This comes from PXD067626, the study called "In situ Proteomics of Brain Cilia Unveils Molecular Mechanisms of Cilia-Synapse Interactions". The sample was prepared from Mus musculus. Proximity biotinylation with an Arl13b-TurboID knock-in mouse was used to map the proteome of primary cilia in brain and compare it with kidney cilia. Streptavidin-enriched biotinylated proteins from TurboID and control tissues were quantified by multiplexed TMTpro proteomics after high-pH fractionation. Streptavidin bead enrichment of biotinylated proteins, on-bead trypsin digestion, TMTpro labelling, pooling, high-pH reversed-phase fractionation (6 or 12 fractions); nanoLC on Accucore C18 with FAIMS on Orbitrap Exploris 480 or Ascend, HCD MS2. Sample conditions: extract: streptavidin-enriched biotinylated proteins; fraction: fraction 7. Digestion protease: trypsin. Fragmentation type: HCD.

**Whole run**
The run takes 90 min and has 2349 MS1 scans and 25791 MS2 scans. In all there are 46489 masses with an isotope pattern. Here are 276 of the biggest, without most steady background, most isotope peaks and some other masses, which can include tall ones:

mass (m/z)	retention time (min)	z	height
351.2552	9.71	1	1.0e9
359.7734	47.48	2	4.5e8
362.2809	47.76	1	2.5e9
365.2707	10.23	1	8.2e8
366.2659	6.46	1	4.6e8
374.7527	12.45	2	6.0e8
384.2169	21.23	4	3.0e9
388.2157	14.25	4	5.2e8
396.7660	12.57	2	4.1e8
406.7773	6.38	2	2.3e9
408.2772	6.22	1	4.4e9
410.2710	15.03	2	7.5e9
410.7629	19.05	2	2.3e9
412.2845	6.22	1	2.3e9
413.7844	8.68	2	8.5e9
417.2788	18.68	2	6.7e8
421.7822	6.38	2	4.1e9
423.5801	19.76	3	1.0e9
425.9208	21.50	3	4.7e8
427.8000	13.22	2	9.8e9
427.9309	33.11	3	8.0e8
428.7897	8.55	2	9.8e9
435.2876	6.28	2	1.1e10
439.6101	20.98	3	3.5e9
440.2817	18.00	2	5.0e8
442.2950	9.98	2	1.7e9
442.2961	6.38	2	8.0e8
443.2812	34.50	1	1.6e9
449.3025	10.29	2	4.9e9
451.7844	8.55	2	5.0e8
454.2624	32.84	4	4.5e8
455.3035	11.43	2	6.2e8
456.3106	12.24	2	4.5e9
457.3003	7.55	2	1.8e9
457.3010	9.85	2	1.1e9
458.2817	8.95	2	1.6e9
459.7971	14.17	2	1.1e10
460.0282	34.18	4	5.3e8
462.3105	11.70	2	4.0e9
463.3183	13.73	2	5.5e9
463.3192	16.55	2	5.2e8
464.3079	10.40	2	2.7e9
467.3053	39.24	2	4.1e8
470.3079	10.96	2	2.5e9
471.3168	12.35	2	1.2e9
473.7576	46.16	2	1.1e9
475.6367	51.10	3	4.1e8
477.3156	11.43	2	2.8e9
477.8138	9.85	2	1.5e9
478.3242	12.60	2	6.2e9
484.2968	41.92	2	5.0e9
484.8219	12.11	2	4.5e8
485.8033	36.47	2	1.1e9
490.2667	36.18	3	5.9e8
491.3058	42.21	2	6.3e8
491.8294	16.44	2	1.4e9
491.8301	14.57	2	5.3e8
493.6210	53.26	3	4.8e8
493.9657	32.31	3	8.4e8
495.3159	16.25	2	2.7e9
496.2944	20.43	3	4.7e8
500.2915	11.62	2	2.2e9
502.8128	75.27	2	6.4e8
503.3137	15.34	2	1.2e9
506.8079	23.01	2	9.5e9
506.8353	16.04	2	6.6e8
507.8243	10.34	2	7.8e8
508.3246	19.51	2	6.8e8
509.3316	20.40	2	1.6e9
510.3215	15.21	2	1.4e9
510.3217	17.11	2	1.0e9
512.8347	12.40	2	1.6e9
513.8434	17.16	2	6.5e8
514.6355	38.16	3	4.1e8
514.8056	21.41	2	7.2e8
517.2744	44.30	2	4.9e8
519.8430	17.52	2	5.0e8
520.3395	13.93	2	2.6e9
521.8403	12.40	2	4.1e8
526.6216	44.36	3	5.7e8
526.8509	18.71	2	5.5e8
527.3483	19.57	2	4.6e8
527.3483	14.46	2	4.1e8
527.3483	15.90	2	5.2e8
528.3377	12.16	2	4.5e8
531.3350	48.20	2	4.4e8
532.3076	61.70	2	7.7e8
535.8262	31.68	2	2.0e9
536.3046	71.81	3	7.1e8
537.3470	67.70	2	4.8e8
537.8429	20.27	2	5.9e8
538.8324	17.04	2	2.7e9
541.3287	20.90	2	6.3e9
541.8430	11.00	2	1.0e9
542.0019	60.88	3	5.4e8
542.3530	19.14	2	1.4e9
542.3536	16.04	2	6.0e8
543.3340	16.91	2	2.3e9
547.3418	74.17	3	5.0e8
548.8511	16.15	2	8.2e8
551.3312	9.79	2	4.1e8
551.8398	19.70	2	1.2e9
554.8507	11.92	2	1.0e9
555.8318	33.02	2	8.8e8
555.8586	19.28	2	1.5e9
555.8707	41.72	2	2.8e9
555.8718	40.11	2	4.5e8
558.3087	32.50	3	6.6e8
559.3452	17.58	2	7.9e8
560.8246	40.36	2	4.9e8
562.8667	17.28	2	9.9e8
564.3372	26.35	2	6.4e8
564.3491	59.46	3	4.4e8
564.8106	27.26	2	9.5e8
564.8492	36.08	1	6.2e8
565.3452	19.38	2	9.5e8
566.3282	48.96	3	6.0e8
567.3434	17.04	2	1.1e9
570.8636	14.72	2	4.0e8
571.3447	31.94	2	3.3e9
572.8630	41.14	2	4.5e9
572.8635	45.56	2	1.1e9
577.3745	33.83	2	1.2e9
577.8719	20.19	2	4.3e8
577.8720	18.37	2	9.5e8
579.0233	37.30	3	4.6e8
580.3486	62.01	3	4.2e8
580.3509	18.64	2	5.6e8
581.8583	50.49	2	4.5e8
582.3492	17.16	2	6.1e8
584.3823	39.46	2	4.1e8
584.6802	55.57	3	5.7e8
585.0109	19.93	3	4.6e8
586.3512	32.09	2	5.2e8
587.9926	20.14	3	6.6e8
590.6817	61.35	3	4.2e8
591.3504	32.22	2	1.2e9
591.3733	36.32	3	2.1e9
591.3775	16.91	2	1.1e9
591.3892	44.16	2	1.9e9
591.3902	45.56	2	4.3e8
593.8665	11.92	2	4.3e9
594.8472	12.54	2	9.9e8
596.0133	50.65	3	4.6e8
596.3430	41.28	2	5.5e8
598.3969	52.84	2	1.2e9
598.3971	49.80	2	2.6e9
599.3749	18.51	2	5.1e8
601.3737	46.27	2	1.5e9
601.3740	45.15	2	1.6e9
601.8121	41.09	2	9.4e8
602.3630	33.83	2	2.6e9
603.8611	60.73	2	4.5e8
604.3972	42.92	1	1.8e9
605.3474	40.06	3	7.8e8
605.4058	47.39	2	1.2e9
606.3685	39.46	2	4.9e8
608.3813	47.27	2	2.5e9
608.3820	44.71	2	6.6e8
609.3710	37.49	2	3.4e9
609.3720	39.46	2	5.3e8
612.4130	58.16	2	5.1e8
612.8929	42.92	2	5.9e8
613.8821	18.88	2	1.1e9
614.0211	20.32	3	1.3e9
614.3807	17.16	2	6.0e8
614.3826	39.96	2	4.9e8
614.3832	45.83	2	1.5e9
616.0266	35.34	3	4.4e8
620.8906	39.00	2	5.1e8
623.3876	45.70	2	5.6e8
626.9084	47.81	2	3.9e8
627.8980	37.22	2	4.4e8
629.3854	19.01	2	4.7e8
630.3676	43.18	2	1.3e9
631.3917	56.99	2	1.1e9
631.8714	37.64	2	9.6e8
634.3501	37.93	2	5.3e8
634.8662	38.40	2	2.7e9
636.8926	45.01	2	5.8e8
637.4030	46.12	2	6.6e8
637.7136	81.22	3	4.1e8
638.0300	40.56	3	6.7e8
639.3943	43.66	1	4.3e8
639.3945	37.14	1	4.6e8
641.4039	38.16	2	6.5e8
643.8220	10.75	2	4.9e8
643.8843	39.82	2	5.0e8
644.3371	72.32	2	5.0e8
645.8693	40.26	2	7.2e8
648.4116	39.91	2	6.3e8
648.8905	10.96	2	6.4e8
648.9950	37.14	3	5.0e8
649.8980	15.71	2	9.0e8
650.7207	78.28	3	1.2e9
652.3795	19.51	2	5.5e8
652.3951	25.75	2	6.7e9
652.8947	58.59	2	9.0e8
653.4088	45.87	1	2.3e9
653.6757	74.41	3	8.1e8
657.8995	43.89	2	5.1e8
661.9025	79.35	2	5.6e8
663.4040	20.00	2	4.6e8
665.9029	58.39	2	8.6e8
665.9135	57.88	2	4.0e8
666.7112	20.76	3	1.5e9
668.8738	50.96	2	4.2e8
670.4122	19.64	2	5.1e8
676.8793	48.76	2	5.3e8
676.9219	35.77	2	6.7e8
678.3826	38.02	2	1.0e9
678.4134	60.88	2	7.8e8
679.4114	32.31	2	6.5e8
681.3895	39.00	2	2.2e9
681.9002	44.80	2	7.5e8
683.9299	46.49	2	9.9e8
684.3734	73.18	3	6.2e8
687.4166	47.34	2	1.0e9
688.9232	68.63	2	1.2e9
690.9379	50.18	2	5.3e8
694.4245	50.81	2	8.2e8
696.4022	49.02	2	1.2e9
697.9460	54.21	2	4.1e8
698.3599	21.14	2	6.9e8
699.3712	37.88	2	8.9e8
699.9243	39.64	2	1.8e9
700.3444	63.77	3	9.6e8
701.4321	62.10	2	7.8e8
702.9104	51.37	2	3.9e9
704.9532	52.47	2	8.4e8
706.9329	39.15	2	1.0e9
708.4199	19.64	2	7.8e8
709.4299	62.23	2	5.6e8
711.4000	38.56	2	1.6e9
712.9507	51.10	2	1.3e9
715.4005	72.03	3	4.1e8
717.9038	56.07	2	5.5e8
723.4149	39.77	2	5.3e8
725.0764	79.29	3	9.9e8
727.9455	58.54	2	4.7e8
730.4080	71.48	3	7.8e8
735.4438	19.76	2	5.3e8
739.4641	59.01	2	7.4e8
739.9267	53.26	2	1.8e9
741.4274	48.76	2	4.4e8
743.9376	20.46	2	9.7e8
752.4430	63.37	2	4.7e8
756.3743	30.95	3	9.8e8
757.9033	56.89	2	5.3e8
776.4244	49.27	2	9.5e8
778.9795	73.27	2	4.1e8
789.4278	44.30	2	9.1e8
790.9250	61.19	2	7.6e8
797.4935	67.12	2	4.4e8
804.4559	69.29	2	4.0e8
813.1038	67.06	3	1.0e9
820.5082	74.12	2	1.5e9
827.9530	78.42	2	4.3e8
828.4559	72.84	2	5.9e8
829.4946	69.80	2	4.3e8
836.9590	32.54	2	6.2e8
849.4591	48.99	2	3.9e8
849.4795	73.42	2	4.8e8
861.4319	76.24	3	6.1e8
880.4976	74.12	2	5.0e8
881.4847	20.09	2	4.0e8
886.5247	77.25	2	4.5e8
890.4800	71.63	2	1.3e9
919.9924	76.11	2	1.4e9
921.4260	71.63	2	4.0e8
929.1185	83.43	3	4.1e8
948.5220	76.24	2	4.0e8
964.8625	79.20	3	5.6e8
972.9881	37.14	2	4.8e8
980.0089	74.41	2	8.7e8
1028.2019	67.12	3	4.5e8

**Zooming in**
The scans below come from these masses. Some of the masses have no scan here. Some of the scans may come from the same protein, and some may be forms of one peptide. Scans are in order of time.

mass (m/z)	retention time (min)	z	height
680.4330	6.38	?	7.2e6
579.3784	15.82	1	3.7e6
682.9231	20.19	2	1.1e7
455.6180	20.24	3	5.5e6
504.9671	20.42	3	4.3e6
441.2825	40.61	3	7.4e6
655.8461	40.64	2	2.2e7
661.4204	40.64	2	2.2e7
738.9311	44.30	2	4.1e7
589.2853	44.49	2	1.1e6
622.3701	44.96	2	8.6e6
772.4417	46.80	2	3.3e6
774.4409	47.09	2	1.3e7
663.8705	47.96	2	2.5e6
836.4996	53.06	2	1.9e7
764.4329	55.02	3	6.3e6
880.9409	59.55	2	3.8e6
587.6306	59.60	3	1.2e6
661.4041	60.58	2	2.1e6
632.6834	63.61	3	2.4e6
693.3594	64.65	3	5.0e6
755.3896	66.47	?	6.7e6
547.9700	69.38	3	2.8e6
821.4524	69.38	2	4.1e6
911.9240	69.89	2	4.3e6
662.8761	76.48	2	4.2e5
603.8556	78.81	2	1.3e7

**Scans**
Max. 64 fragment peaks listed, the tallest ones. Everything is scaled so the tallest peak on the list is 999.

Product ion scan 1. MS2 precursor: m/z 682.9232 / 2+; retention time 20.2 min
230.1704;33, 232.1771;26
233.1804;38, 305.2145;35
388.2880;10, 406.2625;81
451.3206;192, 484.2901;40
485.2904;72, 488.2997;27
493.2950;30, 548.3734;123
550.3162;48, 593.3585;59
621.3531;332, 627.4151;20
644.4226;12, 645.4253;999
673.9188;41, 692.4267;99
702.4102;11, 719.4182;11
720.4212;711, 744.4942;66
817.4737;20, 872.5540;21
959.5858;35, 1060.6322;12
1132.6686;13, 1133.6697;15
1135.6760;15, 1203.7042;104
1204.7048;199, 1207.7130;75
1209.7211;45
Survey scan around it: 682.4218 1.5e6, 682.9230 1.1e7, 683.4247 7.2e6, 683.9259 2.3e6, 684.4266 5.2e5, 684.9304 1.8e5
Proposed sequence: [+304.2071]-TSGAVPPK[+304.2071]
Match confidence: 0.99
Source protein: Anaphase-promoting complex subunit 2 (Anapc2, Q8BZQ7)
Matched peaks:
mz,ion
451.3206,y1
548.3734,y2
645.4253,y3
744.4942,y4
872.5540,y6
959.5858,y7
406.2625,b1
493.2950,b2
550.3162,b3
621.3531,b4
720.4212,b5
817.4737,b6
627.4151,y3-H2O
702.4102,b5-H2O
593.3585,a4
692.4267,a5
673.9188,precursor-H2O²⁺
305.2145,tag ion

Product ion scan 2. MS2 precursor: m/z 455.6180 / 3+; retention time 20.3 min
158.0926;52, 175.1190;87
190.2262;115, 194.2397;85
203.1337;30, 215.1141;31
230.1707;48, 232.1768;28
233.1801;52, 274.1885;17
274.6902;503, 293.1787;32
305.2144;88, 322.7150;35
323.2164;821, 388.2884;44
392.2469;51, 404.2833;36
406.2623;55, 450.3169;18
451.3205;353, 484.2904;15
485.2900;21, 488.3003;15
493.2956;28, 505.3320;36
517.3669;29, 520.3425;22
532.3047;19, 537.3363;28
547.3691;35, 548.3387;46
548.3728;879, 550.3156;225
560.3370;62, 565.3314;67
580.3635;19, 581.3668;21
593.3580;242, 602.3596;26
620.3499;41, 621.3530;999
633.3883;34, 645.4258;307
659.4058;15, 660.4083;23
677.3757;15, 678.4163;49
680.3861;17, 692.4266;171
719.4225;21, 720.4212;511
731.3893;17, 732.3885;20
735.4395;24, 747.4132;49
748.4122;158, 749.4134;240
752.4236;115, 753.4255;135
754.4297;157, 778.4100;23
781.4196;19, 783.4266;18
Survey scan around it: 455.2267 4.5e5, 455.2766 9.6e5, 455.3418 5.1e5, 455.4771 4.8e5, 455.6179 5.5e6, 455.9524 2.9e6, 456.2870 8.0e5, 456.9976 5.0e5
Same neutral mass as scan 1, in a different charge state and at about the same time. The peaks in common include scan 1's b1, b2, b3, b4, b5, y1, y2 and y3.
Proposed sequence: [+304.2071]-TSGAVPPK[+304.2071]
Match confidence: 0.99
Source protein: Anaphase-promoting complex subunit 2 (Anapc2, Q8BZQ7)
Matched peaks:
mz,ion
451.3205,y1
548.3728,y2
274.6902,y2²⁺
645.4258,y3
323.2164,y3²⁺
406.2623,b1
493.2956,b2
550.3156,b3
621.3530,b4
720.4212,b5
532.3047,b3-H2O
593.3580,a4
692.4266,a5
305.2144,tag ion

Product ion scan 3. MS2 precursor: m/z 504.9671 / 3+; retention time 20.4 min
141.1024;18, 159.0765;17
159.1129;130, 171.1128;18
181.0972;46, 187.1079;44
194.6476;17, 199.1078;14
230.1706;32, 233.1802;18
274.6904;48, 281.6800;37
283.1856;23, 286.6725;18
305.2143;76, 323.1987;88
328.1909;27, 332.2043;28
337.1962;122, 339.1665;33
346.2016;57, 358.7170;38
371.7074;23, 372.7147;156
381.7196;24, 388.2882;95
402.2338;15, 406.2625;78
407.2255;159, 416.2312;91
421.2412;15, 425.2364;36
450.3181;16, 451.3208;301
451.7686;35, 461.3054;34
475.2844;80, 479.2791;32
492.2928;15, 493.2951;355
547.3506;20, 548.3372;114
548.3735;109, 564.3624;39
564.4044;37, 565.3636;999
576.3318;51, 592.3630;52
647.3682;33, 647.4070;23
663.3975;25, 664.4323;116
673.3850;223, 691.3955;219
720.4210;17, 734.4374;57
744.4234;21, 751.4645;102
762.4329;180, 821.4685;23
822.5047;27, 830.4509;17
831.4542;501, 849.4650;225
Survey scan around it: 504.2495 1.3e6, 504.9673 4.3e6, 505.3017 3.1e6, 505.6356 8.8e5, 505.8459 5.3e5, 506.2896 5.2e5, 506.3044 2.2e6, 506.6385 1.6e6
Proposed sequence: [+304.2071]-TSPTASVNK[+304.2071]
Match confidence: 0.99
Source protein: Soluble lamin-associated protein of 75 kDa (Fam169a, Q5XG69)
Matched peaks:
mz,ion
451.3208,y1
565.3636,y2
283.1856,y2²⁺
664.4323,y3
751.4645,y4
822.5047,y5
406.2625,b1
493.2951,b2
691.3955,b4
762.4329,b5
849.4650,b6
547.3506,y2-H2O
548.3372,y2-NH3
647.4070,y3-NH3
734.4374,y4-NH3
475.2844,b2-H2O
673.3850,b4-H2O
744.4234,b5-H2O
831.4542,b6-H2O
663.3975,a4
821.4685,a6
159.0765,int AS
159.1129,int SV-CO
171.1128,int PT-CO
181.0972,int PT-H2O
187.1079,int SV
199.1078,int PT
305.2143,tag ion

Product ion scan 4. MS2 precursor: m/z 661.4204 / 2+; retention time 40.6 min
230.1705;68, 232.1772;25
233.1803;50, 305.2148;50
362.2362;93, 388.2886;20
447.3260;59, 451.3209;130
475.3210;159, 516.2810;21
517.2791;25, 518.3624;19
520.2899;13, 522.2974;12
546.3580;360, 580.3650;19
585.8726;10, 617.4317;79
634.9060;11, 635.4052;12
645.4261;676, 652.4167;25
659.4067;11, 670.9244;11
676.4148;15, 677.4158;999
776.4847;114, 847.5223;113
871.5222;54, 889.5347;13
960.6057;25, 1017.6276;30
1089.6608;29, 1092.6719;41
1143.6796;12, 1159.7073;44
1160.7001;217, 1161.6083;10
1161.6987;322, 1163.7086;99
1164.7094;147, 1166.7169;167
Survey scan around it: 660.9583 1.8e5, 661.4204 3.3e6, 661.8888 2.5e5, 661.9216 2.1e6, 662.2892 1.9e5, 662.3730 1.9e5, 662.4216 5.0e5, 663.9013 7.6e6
Proposed sequence: [+304.2071]-GIAVPEK[+304.2071]
Match confidence: 0.99
Source protein: Serine--tRNA ligase, cytoplasmic (Sars1, P26638)
Matched peaks:
mz,ion
451.3209,y1
580.3650,y2
677.4158,y3
776.4847,y4
847.5223,y5
960.6057,y6
362.2362,b1
475.3210,b2
546.3580,b3
645.4261,b4
871.5222,b6
659.4067,y3-H2O
447.3260,a2
518.3624,a3
617.4317,a4
652.4167,precursor-H2O²⁺
305.2148,tag ion

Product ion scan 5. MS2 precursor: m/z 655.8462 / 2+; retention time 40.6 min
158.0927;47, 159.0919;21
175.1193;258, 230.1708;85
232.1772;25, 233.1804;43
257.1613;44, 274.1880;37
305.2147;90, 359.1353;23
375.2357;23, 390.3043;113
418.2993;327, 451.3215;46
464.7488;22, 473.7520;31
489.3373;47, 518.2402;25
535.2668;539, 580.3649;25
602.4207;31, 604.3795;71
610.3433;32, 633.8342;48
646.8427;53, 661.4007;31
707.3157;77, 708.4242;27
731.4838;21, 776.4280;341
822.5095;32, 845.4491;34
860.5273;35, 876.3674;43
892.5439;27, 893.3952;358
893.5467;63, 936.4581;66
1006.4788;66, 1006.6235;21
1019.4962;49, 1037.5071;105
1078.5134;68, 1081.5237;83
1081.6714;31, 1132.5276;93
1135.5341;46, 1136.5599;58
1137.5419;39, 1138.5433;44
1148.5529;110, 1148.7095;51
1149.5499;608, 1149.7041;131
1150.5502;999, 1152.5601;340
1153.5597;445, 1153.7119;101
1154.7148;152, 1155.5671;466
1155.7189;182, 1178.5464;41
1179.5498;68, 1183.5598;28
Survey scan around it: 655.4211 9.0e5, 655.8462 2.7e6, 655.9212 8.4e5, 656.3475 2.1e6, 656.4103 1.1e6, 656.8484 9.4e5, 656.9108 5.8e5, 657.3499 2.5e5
Proposed sequence: [+304.2071]-IWGDC[+57.0215]TVR
Match confidence: 0.99
Source protein: Serine--tRNA ligase, cytoplasmic (Sars1, P26638)
Matched peaks:
mz,ion
175.1193,y1
274.1880,y2
375.2357,y3
535.2668,y4
707.3157,y6
893.3952,y7
418.2993,b1
604.3795,b2
661.4007,b3
776.4280,b4
936.4581,b5
1037.5071,b6
158.0927,y1-NH3
257.1613,y2-NH3
518.2402,y4-NH3
876.3674,y7-NH3
1019.4962,b6-H2O
390.3043,a1
646.8427,precursor-H2O²⁺
359.1353,int WGD
159.0919,immonium W
305.2147,tag ion

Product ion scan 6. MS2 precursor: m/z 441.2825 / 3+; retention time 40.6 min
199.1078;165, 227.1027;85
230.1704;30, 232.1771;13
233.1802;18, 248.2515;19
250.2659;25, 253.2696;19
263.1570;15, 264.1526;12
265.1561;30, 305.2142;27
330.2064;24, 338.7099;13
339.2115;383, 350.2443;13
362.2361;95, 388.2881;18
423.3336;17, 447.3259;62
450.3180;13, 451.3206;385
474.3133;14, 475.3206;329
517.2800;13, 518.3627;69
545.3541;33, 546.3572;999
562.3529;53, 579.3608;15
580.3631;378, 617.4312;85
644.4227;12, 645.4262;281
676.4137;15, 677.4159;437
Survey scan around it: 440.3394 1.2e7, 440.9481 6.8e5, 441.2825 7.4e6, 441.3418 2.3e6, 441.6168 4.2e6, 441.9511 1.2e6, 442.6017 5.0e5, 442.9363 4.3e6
Same neutral mass as scan 4, in a different charge state and at about the same time. Recurring here: scan 4's b1, b2, b3, b4, y1, y2 and y3.
Proposed sequence: [+304.2071]-GIAVPEK[+304.2071]
Match confidence: 0.95
Source protein: Serine--tRNA ligase, cytoplasmic (Sars1, P26638)
Matched peaks:
mz,ion
451.3206,y1
580.3631,y2
677.4159,y3
339.2115,y3²⁺
362.2361,b1
475.3206,b2
546.3572,b3
645.4262,b4
562.3529,y2-H2O
330.2064,y3-H2O²⁺
447.3259,a2
518.3627,a3
617.4312,a4
199.1078,int PE-CO
227.1027,int PE
305.2142,tag ion

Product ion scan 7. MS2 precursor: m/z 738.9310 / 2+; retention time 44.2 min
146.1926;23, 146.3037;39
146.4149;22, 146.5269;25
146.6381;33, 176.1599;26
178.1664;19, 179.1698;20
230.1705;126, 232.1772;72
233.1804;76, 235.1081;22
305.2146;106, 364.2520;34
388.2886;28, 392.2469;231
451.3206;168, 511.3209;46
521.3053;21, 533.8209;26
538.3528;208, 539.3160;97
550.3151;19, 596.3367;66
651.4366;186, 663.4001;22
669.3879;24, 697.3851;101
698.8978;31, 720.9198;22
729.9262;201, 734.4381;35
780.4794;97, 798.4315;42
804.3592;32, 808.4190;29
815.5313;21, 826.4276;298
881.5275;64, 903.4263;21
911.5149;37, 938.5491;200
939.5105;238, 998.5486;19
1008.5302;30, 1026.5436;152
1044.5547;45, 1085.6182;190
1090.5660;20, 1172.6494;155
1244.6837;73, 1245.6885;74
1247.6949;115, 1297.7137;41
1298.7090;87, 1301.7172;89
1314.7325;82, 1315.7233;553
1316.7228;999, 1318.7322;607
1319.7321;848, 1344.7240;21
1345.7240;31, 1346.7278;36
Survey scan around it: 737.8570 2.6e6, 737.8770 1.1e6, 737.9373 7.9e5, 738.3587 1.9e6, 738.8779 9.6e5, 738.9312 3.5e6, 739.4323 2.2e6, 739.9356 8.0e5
Proposed sequence: [+304.2071]-SFGTELSK[+304.2071]
Match confidence: 0.99
Source protein: V-type proton ATPase subunit d 1 (Atp6v0d1, P51863) (or a close relative)
Matched peaks:
mz,ion
451.3206,y1
538.3528,y2
651.4366,y3
780.4794,y4
881.5275,y5
938.5491,y6
1085.6182,y7
392.2469,b1
539.3160,b2
596.3367,b3
697.3851,b4
826.4276,b5
939.5105,b6
1026.5436,b7
521.3053,b2-H2O
808.4190,b5-H2O
1008.5302,b7-H2O
364.2520,a1
511.3209,a2
669.3879,a4
798.4315,a5
911.5149,a6
998.5486,a7
729.9262,precursor-H2O²⁺
305.2146,tag ion

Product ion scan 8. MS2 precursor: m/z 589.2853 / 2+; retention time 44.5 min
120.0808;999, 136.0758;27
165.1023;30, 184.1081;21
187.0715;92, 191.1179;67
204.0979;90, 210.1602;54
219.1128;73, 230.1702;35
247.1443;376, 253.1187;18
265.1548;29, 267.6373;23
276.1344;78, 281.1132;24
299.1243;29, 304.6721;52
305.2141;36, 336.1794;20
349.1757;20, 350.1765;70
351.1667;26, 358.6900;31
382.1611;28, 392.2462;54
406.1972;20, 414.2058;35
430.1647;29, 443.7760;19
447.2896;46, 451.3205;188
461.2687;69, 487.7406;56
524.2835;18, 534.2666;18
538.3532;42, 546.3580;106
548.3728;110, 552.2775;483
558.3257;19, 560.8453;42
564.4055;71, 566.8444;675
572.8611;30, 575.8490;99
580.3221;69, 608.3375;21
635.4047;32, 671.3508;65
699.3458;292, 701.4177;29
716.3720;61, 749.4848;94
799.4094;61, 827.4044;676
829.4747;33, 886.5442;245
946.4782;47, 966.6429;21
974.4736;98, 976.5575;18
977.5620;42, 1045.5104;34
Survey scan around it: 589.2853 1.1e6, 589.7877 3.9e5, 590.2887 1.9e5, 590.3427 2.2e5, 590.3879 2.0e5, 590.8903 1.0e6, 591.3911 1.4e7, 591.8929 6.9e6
Proposed sequence: [+304.2071]-SC[+57.0215]FQFAN
Match confidence: 0.98
Source protein: Dystrophin (Dmd, P11531)
Matched peaks:
mz,ion
204.0979,y2
351.1667,y3
392.2462,b1
552.2775,b2
699.3458,b3
827.4044,b4
974.4736,b5
1045.5104,b6
187.0715,y2-NH3
534.2666,b2-H2O
524.2835,a2
671.3508,a3
799.4094,a4
946.4782,a5
191.1179,int FA-CO
219.1128,int FA
276.1344,int FQ
120.0808,immonium F
305.2141,tag ion

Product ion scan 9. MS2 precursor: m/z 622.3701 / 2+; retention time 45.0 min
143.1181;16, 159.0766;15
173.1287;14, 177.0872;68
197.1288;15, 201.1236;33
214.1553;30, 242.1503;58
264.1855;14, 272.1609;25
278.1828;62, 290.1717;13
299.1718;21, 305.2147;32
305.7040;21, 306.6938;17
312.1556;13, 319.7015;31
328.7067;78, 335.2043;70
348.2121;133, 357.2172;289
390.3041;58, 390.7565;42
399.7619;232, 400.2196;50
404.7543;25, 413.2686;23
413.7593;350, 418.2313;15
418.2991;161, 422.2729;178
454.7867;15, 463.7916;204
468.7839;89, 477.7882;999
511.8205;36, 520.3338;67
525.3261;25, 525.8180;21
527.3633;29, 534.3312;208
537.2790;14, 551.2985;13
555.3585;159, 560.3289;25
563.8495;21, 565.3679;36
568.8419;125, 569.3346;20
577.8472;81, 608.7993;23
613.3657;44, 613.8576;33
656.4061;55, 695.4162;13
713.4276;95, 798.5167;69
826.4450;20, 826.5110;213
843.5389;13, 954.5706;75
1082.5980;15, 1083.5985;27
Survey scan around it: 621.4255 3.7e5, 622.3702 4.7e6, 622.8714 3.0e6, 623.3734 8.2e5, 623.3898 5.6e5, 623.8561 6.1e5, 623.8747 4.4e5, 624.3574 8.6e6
Proposed sequence: [+304.2071]-IHTGLQLSA
Match confidence: 0.99
Source protein: Glutamine--tRNA ligase (Qars1, Q8BML9)
Matched peaks:
mz,ion
177.0872,y2
290.1717,y3
418.2313,y4
826.4450,y8
418.2991,b1
555.3585,b2
656.4061,b3
713.4276,b4
357.2172,b4²⁺
826.5110,b5
413.7593,b5²⁺
954.5706,b6
477.7882,b6²⁺
534.3312,b7²⁺
577.8472,b8²⁺
159.0766,y2-H2O
272.1609,y3-H2O
400.2196,y4-H2O
695.4162,b4-H2O
348.2121,b4-H2O²⁺
404.7543,b5-H2O²⁺
468.7839,b6-H2O²⁺
525.3261,b7-H2O²⁺
525.8180,b7-NH3²⁺
568.8419,b8-H2O²⁺
569.3346,b8-NH3²⁺
390.3041,a1
527.3633,a2
798.5167,a5
613.3657,precursor-H2O²⁺
613.8576,precursor-NH3²⁺
173.1287,int LS-CO
201.1236,int LS
214.1553,int LQ-CO
242.1503,int LQ
299.1718,int GLQ
305.2147,tag ion

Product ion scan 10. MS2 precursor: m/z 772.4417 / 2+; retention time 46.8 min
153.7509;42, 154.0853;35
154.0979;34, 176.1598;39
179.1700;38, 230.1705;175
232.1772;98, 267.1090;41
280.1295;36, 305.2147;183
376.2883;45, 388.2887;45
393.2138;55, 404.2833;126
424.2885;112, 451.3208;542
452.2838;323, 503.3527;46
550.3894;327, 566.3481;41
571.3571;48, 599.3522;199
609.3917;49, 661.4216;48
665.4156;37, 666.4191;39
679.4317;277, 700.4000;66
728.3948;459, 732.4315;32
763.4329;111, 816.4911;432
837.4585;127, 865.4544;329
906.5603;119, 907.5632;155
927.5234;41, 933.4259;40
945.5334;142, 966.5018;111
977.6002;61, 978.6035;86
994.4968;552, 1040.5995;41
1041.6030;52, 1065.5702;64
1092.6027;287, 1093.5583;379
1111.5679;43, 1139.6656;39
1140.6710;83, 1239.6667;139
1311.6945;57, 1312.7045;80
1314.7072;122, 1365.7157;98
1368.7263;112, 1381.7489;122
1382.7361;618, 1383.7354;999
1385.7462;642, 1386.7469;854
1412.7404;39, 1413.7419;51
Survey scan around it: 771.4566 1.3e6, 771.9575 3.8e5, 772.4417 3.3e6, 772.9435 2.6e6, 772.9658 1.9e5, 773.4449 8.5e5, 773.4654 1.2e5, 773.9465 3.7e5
Proposed sequence: [+304.2071]-FFEHEVK[+304.2071]
Match confidence: 0.99
Source protein: V-type proton ATPase subunit d 1 (Atp6v0d1, P51863)
Matched peaks:
mz,ion
451.3208,y1
550.3894,y2
679.4317,y3
816.4911,y4
945.5334,y5
1092.6027,y6
452.2838,b1
599.3522,b2
728.3948,b3
865.4544,b4
994.4968,b5
1093.5583,b6
661.4216,y3-H2O
927.5234,y5-H2O
424.2885,a1
571.3571,a2
700.4000,a3
837.4585,a4
966.5018,a5
1065.5702,a6
763.4329,precursor-H2O²⁺
267.1090,int EH
305.2147,tag ion

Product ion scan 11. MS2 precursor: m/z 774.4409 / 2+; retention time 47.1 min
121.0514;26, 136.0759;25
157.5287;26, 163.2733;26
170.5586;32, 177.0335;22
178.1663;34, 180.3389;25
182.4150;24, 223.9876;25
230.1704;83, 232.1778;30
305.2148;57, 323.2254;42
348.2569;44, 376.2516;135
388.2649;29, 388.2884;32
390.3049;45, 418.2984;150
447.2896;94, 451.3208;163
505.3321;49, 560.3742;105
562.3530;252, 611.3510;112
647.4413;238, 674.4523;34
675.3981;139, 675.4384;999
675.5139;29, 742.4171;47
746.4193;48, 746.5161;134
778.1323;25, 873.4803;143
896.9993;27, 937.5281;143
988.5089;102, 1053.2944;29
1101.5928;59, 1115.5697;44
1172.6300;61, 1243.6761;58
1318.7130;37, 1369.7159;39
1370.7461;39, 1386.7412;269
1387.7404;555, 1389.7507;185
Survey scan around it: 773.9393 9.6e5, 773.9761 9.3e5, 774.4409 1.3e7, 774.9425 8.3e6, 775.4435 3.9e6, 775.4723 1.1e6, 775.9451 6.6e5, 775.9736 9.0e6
Proposed sequence: [+304.2071]-AALDVYC[+57.0215]K[+304.2071]
Match confidence: 0.99
Source protein: Anaphase-promoting complex subunit 2 (Anapc2, Q8BZQ7)
Matched peaks:
mz,ion
451.3208,y1
611.3510,y2
873.4803,y4
988.5089,y5
1101.5928,y6
1172.6300,y7
376.2516,b1
447.2896,b2
560.3742,b3
675.3981,b4
937.5281,b6
348.2569,a1
136.0759,immonium Y
305.2148,tag ion

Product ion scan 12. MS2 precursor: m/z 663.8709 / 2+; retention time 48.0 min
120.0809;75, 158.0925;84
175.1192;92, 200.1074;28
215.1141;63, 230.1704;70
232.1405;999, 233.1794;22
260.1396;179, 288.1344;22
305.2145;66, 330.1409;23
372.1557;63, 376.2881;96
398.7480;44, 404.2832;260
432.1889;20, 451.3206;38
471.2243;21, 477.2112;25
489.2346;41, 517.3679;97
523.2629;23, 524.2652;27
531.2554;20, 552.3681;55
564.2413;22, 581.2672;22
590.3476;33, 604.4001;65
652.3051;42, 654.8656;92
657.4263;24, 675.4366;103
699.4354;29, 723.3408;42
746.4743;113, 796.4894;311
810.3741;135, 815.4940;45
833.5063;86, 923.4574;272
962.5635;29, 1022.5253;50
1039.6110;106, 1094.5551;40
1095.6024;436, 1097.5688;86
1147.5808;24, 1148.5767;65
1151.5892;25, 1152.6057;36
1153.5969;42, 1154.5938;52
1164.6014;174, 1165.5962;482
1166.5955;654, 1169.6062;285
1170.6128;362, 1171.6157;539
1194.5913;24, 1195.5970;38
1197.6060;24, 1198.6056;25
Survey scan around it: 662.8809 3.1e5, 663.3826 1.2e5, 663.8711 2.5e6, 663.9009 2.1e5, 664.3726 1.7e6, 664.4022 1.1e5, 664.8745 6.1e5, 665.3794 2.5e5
Proposed sequence: [+304.2071]-VLSAASFDGR
Match confidence: 0.99
Source protein: Protein transport protein Sec31A (Sec31a, Q3UPL0)
Matched peaks:
mz,ion
175.1192,y1
232.1405,y2
581.2672,y5
652.3051,y6
723.3408,y7
810.3741,y8
923.4574,y9
404.2832,b1
517.3679,b2
604.4001,b3
675.4366,b4
746.4743,b5
833.5063,b6
1095.6024,b8
158.0925,y1-NH3
215.1141,y2-NH3
330.1409,y3-NH3
477.2112,y4-NH3
564.2413,y5-NH3
657.4263,b4-H2O
815.4940,b6-H2O
962.5635,b7-H2O
376.2881,a1
654.8656,precursor-H2O²⁺
120.0809,immonium F
305.2145,tag ion

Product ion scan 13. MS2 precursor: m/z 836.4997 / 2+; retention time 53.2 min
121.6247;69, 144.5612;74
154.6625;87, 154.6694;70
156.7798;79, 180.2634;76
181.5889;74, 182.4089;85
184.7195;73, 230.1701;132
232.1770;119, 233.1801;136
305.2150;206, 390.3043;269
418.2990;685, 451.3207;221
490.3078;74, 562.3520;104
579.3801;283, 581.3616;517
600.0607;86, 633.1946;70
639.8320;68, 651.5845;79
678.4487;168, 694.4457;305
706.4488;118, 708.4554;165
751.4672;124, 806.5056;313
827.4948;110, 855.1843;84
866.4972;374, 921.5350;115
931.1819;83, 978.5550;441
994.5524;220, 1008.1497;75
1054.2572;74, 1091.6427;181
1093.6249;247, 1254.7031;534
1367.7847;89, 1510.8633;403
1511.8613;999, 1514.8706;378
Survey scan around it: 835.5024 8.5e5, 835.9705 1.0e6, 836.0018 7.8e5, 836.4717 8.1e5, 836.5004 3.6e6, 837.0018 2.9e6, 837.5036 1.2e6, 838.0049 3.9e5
Proposed sequence: [+304.2071]-IYIGDQVQK[+304.2071]
Match confidence: 0.99
Source protein: Exportin-7 (Xpo7, Q9EPK7)
Matched peaks:
mz,ion
451.3207,y1
579.3801,y2
678.4487,y3
806.5056,y4
921.5350,y5
978.5550,y6
1091.6427,y7
1254.7031,y8
418.2990,b1
581.3616,b2
694.4457,b3
751.4672,b4
866.4972,b5
994.5524,b6
1093.6249,b7
562.3520,y2-NH3
390.3043,a1
827.4948,precursor-H2O²⁺
305.2150,tag ion

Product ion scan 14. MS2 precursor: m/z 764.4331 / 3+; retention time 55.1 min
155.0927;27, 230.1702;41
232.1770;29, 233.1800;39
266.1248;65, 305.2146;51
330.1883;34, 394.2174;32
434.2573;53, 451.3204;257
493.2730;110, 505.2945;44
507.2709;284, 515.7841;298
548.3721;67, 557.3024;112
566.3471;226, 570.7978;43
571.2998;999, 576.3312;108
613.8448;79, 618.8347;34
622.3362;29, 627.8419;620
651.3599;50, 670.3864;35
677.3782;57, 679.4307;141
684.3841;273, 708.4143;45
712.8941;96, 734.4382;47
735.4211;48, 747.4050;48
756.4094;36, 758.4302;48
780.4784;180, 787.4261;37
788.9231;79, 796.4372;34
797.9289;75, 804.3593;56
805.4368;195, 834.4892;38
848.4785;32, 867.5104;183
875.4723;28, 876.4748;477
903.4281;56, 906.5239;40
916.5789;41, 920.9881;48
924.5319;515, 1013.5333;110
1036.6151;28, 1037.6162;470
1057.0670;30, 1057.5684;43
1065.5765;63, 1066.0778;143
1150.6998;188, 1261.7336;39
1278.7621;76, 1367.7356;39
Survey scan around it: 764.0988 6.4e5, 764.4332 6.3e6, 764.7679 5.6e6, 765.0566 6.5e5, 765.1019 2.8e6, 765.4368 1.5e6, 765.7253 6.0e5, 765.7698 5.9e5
Proposed sequence: [+304.2071]-EAATQAHQILGSTIDK[+304.2071]
Match confidence: 0.99
Source protein: Glutamine--tRNA ligase (Qars1, Q8BML9)
Matched peaks:
mz,ion
451.3204,y1
566.3471,y2
679.4307,y3
780.4784,y4
867.5104,y5
924.5319,y6
1037.6162,y7
1150.6998,y8
1278.7621,y9
708.4143,y10²⁺
434.2573,b1
505.2945,b2
576.3312,b3
677.3782,b4
805.4368,b5
876.4748,b6
1013.5333,b7
507.2709,b7²⁺
571.2998,b8²⁺
627.8419,b9²⁺
684.3841,b10²⁺
712.8941,b11²⁺
756.4094,b12²⁺
920.9881,b15²⁺
906.5239,y6-H2O
1261.7336,y9-NH3
735.4211,y11-NH3²⁺
787.4261,b5-H2O
618.8347,b9-H2O²⁺
747.4050,b12-H2O²⁺
797.9289,b13-H2O²⁺
848.4785,a6
758.4302,precursor-H2O³⁺
266.1248,int HQ
305.2146,tag ion

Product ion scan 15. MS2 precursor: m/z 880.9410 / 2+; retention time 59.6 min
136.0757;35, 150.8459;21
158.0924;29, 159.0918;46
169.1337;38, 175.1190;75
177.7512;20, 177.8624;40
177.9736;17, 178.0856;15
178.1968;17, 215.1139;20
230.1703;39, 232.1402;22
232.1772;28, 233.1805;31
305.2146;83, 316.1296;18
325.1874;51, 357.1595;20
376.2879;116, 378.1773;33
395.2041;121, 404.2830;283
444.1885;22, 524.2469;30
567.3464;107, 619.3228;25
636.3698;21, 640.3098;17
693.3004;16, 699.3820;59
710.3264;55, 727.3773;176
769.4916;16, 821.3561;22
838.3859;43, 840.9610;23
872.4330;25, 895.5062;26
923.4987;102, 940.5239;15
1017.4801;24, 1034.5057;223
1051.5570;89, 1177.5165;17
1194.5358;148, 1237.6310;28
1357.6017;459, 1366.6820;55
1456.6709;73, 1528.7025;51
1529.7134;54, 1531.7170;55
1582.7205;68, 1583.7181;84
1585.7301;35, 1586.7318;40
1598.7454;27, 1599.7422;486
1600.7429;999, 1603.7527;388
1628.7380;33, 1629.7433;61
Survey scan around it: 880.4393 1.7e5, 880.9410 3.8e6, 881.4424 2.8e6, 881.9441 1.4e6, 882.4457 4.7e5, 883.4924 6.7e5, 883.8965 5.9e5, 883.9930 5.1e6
Proposed sequence: [+304.2071]-VYC[+57.0215]PVQWEYGR
Match confidence: 0.99
Source protein: Glutamine--tRNA ligase (Qars1, Q8BML9)
Matched peaks:
mz,ion
175.1190,y1
232.1402,y2
395.2041,y3
524.2469,y4
710.3264,y5
838.3859,y6
1034.5057,y8
1194.5358,y9
1357.6017,y10
404.2830,b1
567.3464,b2
727.3773,b3
923.4987,b5
1051.5570,b6
1237.6310,b7
1366.6820,b8
158.0924,y1-NH3
215.1139,y2-NH3
378.1773,y3-NH3
693.3004,y5-NH3
821.3561,y6-NH3
1017.4801,y8-NH3
1177.5165,y9-NH3
376.2879,a1
699.3820,a3
895.5062,a5
872.4330,precursor-NH3²⁺
316.1296,int WE
325.1874,int PVQ
357.1595,int C[+57.0215]PV
444.1885,int QWE
640.3098,int PVQWE
136.0757,immonium Y
159.0918,immonium W
305.2146,tag ion

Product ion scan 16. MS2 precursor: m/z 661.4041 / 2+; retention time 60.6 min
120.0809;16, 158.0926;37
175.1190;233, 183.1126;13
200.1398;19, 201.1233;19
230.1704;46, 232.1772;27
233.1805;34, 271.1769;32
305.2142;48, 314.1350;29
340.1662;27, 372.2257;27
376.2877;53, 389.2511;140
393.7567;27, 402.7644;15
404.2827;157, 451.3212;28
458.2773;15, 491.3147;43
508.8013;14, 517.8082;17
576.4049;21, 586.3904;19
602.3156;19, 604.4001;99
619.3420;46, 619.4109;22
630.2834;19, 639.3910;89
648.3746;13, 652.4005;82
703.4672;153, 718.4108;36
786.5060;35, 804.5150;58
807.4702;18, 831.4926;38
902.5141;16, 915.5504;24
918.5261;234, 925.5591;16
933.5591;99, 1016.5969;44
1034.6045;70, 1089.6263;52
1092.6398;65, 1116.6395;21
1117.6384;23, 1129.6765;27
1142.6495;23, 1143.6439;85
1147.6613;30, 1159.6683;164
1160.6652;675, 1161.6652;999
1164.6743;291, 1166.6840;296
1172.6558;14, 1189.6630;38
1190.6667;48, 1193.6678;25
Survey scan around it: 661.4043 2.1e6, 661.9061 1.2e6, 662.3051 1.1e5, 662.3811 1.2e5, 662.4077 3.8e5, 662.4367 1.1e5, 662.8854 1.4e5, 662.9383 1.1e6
Proposed sequence: [+304.2071]-VSLVTETLR
Match confidence: 0.99
Source protein: S phase cyclin A-associated protein in the ER (Scaper, F8VQ70)
Matched peaks:
mz,ion
175.1190,y1
389.2511,y3
619.3420,y5
718.4108,y6
831.4926,y7
918.5261,y8
404.2827,b1
491.3147,b2
604.4001,b3
703.4672,b4
804.5150,b5
933.5591,b6
1034.6045,b7
158.0926,y1-NH3
271.1769,y2-NH3
372.2257,y3-NH3
602.3156,y5-NH3
586.3904,b3-H2O
786.5060,b5-H2O
915.5504,b6-H2O
1016.5969,b7-H2O
1129.6765,b8-H2O
376.2877,a1
576.4049,a3
652.4005,precursor-H2O²⁺
305.2142,tag ion

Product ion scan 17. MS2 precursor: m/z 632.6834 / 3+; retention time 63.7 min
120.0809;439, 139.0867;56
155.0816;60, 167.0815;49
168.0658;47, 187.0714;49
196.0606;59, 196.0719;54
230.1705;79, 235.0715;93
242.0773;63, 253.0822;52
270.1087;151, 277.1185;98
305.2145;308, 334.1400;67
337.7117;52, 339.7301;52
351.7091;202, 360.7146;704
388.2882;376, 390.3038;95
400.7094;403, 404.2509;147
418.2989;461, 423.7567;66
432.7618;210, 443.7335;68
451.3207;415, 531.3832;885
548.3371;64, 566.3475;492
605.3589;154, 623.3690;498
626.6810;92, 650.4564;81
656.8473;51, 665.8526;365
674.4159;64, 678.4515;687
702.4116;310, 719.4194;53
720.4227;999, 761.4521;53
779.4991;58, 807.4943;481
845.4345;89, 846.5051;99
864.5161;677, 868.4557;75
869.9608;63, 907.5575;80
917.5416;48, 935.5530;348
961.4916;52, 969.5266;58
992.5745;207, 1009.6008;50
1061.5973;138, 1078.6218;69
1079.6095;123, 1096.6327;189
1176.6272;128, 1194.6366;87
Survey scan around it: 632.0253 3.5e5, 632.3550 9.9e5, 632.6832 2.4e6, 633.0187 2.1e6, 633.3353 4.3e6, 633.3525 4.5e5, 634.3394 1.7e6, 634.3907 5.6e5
Proposed sequence: [+304.2071]-LLFEGAGSN[-17.0265]PGDK[+304.2071]
Match confidence: 0.90
Source protein: V-type proton ATPase subunit d 1 (Atp6v0d1, P51863)
Matched peaks:
mz,ion
451.3207,y1
566.3475,y2
623.3690,y3
720.4227,y4
360.7146,y4²⁺
961.4916,y7
418.2989,b1
531.3832,b2
678.4515,b3
807.4943,b4
864.5161,b5
935.5530,b6
992.5745,b7
1079.6095,b8
1176.6272,b9
548.3371,y2-H2O
605.3589,y3-H2O
702.4116,y4-H2O
351.7091,y4-H2O²⁺
400.7094,y5-NH3²⁺
443.7335,y6-H2O²⁺
846.5051,b5-H2O
917.5416,b6-H2O
1061.5973,b8-H2O
390.3038,a1
650.4564,a3
779.4991,a4
907.5575,a6
626.6810,precursor-H2O³⁺
155.0816,int PG
187.0714,int EG
242.0773,int GSN[-17.0265]
270.1087,int PGD
277.1185,int FE
334.1400,int FEG
120.0809,immonium F
305.2145,tag ion

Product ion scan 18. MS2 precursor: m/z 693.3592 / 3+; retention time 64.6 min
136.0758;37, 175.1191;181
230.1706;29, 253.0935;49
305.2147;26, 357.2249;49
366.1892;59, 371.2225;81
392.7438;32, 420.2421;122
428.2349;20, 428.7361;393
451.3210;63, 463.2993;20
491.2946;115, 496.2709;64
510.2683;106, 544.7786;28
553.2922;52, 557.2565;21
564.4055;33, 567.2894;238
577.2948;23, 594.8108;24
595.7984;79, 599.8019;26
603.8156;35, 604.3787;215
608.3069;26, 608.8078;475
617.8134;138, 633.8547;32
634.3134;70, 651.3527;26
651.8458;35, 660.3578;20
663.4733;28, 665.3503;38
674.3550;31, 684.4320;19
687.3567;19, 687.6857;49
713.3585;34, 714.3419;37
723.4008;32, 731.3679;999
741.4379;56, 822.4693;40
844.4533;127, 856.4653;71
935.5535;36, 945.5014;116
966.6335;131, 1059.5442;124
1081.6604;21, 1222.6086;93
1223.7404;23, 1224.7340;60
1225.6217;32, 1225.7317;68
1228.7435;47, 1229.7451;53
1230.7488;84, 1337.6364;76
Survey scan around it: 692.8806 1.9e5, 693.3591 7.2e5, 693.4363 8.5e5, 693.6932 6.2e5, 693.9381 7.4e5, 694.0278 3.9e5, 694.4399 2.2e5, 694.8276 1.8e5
Proposed sequence: [+304.2071]-WLHDYNTLPGSSIDR
Match confidence: 0.99
Source protein: ATP synthase subunit s, mitochondrial (Dmac2l, Q9CRA7)
Matched peaks:
mz,ion
175.1191,y1
577.2948,y5
634.3134,y6
731.3679,y7
366.1892,y7²⁺
844.4533,y8
945.5014,y9
1059.5442,y10
1222.6086,y11
1337.6364,y12
491.2946,b1
604.3787,b2
741.4379,b3
371.2225,b3²⁺
856.4653,b4
428.7361,b4²⁺
510.2683,b5²⁺
567.2894,b6²⁺
617.8134,b7²⁺
674.3550,b8²⁺
713.3585,y7-H2O
714.3419,y7-NH3
608.8078,b7-H2O²⁺
665.3503,b8-H2O²⁺
463.2993,a1
687.3567,precursor-H2O³⁺
687.6857,precursor-NH3³⁺
253.0935,int HD
557.2565,int PGSSID
136.0758,immonium Y
305.2147,tag ion

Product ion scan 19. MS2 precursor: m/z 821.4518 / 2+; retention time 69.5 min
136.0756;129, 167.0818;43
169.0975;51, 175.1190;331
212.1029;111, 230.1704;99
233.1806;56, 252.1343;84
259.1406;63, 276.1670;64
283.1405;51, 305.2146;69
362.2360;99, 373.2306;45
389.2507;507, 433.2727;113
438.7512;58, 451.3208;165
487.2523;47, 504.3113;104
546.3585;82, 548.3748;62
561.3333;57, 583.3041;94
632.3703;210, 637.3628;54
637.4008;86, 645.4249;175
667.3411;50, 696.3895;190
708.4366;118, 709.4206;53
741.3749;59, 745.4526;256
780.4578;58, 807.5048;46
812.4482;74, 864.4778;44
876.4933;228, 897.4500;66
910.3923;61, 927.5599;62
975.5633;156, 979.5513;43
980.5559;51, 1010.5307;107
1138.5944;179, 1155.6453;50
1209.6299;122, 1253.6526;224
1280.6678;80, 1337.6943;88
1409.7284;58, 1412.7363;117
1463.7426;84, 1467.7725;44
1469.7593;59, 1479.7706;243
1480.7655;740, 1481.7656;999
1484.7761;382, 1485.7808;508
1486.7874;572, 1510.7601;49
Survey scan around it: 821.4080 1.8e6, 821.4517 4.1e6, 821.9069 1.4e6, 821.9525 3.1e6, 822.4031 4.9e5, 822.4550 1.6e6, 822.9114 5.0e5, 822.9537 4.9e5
Proposed sequence: [+304.2071]-GAAGALMVYDITR
Match confidence: 0.99
Source protein: Ras-related protein Rab-14 (Rab14, Q91V41)
Matched peaks:
mz,ion
175.1190,y1
276.1670,y2
389.2507,y3
667.3411,y5
897.4500,y7
1010.5307,y8
1138.5944,y10
1209.6299,y11
1280.6678,y12
362.2360,b1
433.2727,b2
504.3113,b3
561.3333,b4
632.3703,b5
745.4526,b6
876.4933,b7
975.5633,b8
1253.6526,b10
1467.7725,b12
259.1406,y2-NH3
487.2523,y4-NH3
812.4482,precursor-H2O²⁺
136.0756,immonium Y
305.2146,tag ion

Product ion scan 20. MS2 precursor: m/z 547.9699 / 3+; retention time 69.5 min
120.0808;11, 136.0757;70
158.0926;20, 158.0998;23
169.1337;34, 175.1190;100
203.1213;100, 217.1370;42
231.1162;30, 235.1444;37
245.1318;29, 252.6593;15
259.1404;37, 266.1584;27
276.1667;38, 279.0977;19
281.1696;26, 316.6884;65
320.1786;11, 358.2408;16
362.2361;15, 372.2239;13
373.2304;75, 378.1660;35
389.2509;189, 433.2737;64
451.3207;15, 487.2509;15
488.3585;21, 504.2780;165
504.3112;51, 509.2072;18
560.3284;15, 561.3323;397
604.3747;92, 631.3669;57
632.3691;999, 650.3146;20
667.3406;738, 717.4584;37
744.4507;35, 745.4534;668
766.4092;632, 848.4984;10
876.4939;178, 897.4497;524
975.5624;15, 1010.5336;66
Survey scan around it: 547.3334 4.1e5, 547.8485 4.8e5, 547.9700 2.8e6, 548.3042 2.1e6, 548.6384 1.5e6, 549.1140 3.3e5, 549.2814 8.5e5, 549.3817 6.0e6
Same neutral mass as scan 19, in a different charge state and at about the same time. Recurring here: scan 19's b7, b8, y1, y2, y3, y5, y7 and y8.
Proposed sequence: [+304.2071]-GAAGALMVYDITR
Match confidence: 0.99
Source protein: Ras-related protein Rab-14 (Rab14, Q91V41)
Matched peaks:
mz,ion
175.1190,y1
276.1667,y2
389.2509,y3
504.2780,y4
667.3406,y5
766.4092,y6
897.4497,y7
1010.5336,y8
362.2361,b1
433.2737,b2
504.3112,b3
561.3323,b4
632.3691,b5
745.4534,b6
876.4939,b7
975.5624,b8
158.0926,y1-NH3
259.1404,y2-NH3
372.2239,y3-NH3
487.2509,y4-NH3
650.3146,y5-NH3
604.3747,a5
717.4584,a6
848.4984,a7
203.1213,int MV-CO
217.1370,int LM-CO
231.1162,int MV
245.1318,int LM
279.0977,int YD
378.1660,int VYD
509.2072,int MVYD
136.0757,immonium Y

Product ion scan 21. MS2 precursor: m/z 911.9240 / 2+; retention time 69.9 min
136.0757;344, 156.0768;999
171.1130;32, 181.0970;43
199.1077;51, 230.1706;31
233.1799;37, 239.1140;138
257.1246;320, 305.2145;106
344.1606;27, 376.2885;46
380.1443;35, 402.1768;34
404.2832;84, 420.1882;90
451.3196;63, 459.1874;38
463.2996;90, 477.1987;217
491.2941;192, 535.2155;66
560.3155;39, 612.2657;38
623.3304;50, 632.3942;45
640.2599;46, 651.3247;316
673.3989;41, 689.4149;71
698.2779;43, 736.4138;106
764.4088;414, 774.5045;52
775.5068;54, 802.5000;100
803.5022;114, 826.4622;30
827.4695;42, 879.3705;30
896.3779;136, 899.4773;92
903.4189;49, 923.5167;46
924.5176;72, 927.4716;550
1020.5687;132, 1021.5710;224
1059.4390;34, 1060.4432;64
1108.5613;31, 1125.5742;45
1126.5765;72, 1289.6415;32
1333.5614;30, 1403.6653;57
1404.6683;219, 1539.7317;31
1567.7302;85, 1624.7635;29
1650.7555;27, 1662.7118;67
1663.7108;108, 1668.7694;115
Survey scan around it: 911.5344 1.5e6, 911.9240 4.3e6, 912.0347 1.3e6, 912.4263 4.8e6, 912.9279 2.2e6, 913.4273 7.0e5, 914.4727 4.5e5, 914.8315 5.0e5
Proposed sequence: [+304.2071]-WC[+57.0215]IYPTYDYTH
Match confidence: 0.99
Source protein: Glutamine--tRNA ligase (Qars1, Q8BML9)
Matched peaks:
mz,ion
156.0768,y1
257.1246,y2
420.1882,y3
535.2155,y4
698.2779,y5
896.3779,y7
1059.4390,y8
491.2941,b1
651.3247,b2
764.4088,b3
927.4716,b4
1125.5742,b6
1403.6653,b8
239.1140,y2-H2O
402.1768,y3-H2O
463.2996,a1
623.3304,a2
736.4138,a3
899.4773,a4
903.4189,precursor-NH3²⁺
171.1130,int PT-CO
181.0970,int PT-H2O
199.1077,int PT
380.1443,int TYD
477.1987,int PTYD
640.2599,int PTYDY
136.0757,immonium Y
305.2145,tag ion

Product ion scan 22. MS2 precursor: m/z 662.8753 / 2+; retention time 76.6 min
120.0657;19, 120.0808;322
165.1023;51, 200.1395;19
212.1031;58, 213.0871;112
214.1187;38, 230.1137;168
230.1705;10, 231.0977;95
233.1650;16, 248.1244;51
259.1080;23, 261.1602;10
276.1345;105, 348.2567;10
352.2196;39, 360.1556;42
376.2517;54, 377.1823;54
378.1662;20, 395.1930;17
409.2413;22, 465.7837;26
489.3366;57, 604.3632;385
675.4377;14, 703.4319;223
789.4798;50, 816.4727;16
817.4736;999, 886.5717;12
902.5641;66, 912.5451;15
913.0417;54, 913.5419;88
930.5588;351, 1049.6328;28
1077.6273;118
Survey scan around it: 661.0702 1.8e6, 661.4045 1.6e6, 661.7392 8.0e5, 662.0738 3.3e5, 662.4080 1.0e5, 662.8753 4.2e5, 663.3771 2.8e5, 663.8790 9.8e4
Proposed sequence: [+304.2071]-ALDVNIFQT
Match confidence: 0.99
Source protein: Protein transport protein Sec31A (Sec31a, Q3UPL0)
Matched peaks:
mz,ion
120.0657,y1
248.1244,y2
395.1930,y3
376.2517,b1
489.3366,b2
604.3632,b3
703.4319,b4
817.4736,b5
930.5588,b6
1077.6273,b7
230.1137,y2-H2O
231.0977,y2-NH3
377.1823,y3-H2O
378.1662,y3-NH3
912.5451,b6-H2O
348.2567,a1
675.4377,a4
789.4798,a5
902.5641,a6
1049.6328,a7
214.1187,int VN
233.1650,int IF-CO
261.1602,int IF
276.1345,int FQ
120.0808,immonium F

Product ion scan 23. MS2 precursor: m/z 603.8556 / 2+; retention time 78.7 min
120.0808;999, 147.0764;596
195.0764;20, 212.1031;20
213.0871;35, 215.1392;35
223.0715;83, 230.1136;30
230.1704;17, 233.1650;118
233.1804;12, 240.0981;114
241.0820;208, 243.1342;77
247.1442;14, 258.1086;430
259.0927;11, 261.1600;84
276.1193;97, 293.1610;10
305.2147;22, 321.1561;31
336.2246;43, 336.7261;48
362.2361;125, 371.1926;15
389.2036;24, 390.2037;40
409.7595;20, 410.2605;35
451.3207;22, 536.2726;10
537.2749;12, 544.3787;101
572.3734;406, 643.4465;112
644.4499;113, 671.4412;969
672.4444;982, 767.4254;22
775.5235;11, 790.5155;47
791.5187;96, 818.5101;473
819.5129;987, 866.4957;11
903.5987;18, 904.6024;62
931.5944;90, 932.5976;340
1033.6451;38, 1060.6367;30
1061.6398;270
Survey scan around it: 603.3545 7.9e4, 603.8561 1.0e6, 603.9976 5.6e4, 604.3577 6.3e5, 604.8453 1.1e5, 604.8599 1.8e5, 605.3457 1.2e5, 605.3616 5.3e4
Proposed sequence: [+304.2071]-GPLVFLEQ
Match confidence: 0.99
Source protein: Serine--tRNA ligase, cytoplasmic (Sars1, P26638)
Matched peaks:
mz,ion
147.0764,y1
276.1193,y2
389.2036,y3
536.2726,y4
362.2361,b1
572.3734,b3
671.4412,b4
818.5101,b5
931.5944,b6
1060.6367,b7
258.1086,y2-H2O
259.0927,y2-NH3
371.1926,y3-H2O
544.3787,a3
643.4465,a4
790.5155,a5
903.5987,a6
215.1392,int LE-CO
233.1650,int FL-CO
243.1342,int LE
247.1442,int VF
261.1600,int FL
390.2037,int FLE
120.0808,immonium F
305.2147,tag ion

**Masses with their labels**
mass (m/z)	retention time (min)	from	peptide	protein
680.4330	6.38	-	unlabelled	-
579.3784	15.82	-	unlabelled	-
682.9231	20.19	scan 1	[+304.2071]-TSGAVPPK[+304.2071]	Anapc2
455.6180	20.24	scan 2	[+304.2071]-TSGAVPPK[+304.2071]	Anapc2
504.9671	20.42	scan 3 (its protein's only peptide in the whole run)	[+304.2071]-TSPTASVNK[+304.2071]	Fam169a (rests on one peptide)
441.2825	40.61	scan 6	[+304.2071]-GIAVPEK[+304.2071]	Sars1
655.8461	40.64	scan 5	[+304.2071]-IWGDC[+57.0215]TVR	Sars1
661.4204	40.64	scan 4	[+304.2071]-GIAVPEK[+304.2071]	Sars1
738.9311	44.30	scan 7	[+304.2071]-SFGTELSK[+304.2071]	Atp6v0d1 (or a close relative)
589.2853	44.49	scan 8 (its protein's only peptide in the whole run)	[+304.2071]-SC[+57.0215]FQFAN	Dmd (rests on one peptide)
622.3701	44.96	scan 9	[+304.2071]-IHTGLQLSA	Qars1
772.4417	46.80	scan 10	[+304.2071]-FFEHEVK[+304.2071]	Atp6v0d1
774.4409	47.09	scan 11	[+304.2071]-AALDVYC[+57.0215]K[+304.2071]	Anapc2
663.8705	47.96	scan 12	[+304.2071]-VLSAASFDGR	Sec31a
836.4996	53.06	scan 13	[+304.2071]-IYIGDQVQK[+304.2071]	Xpo7
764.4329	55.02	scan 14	[+304.2071]-EAATQAHQILGSTIDK[+304.2071]	Qars1
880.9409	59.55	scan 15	[+304.2071]-VYC[+57.0215]PVQWEYGR	Qars1
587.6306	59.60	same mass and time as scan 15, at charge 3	[+304.2071]-VYC[+57.0215]PVQWEYGR	Qars1
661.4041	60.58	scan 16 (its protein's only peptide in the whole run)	[+304.2071]-VSLVTETLR	Scaper (rests on one peptide)
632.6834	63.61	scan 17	[+304.2071]-LLFEGAGSN[-17.0265]PGDK[+304.2071]	Atp6v0d1
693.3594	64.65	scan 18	[+304.2071]-WLHDYNTLPGSSIDR	Dmac2l
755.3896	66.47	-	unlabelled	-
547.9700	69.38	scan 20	[+304.2071]-GAAGALMVYDITR	Rab14
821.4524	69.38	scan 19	[+304.2071]-GAAGALMVYDITR	Rab14
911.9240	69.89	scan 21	[+304.2071]-WC[+57.0215]IYPTYDYTH	Qars1
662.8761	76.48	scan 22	[+304.2071]-ALDVNIFQT	Sec31a
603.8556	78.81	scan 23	[+304.2071]-GPLVFLEQ	Sars1

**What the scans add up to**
- Scans 1, 2 and 11: 2 peptides of Anaphase-promoting complex subunit 2 (Anapc2, Q8BZQ7). These scans cover residues 59-66 and 632-639 of its 837 residues.
- Scans 4, 5, 6 and 23: 3 peptides of Serine--tRNA ligase, cytoplasmic (Sars1, P26638). These scans cover residues 158-165, 198-205 and 449-455 of its 512 residues.
- Scans 7, 10 and 17: 3 peptides of V-type proton ATPase subunit d 1 (Atp6v0d1, P51863). These scans cover residues 227-234, 276-288 and 294-300 of its 351 residues. 1 of the peptides could also come from a close relative.
- Scans 9, 14, 15 and 21: 4 peptides of Glutamine--tRNA ligase (Qars1, Q8BML9). These scans cover residues 35-50, 81-89, 432-442 and 476-486 of its 775 residues.
- Scans 12 and 22: 2 peptides of Protein transport protein Sec31A (Sec31a, Q3UPL0). These scans cover residues 127-135 and 318-327 of its 1230 residues.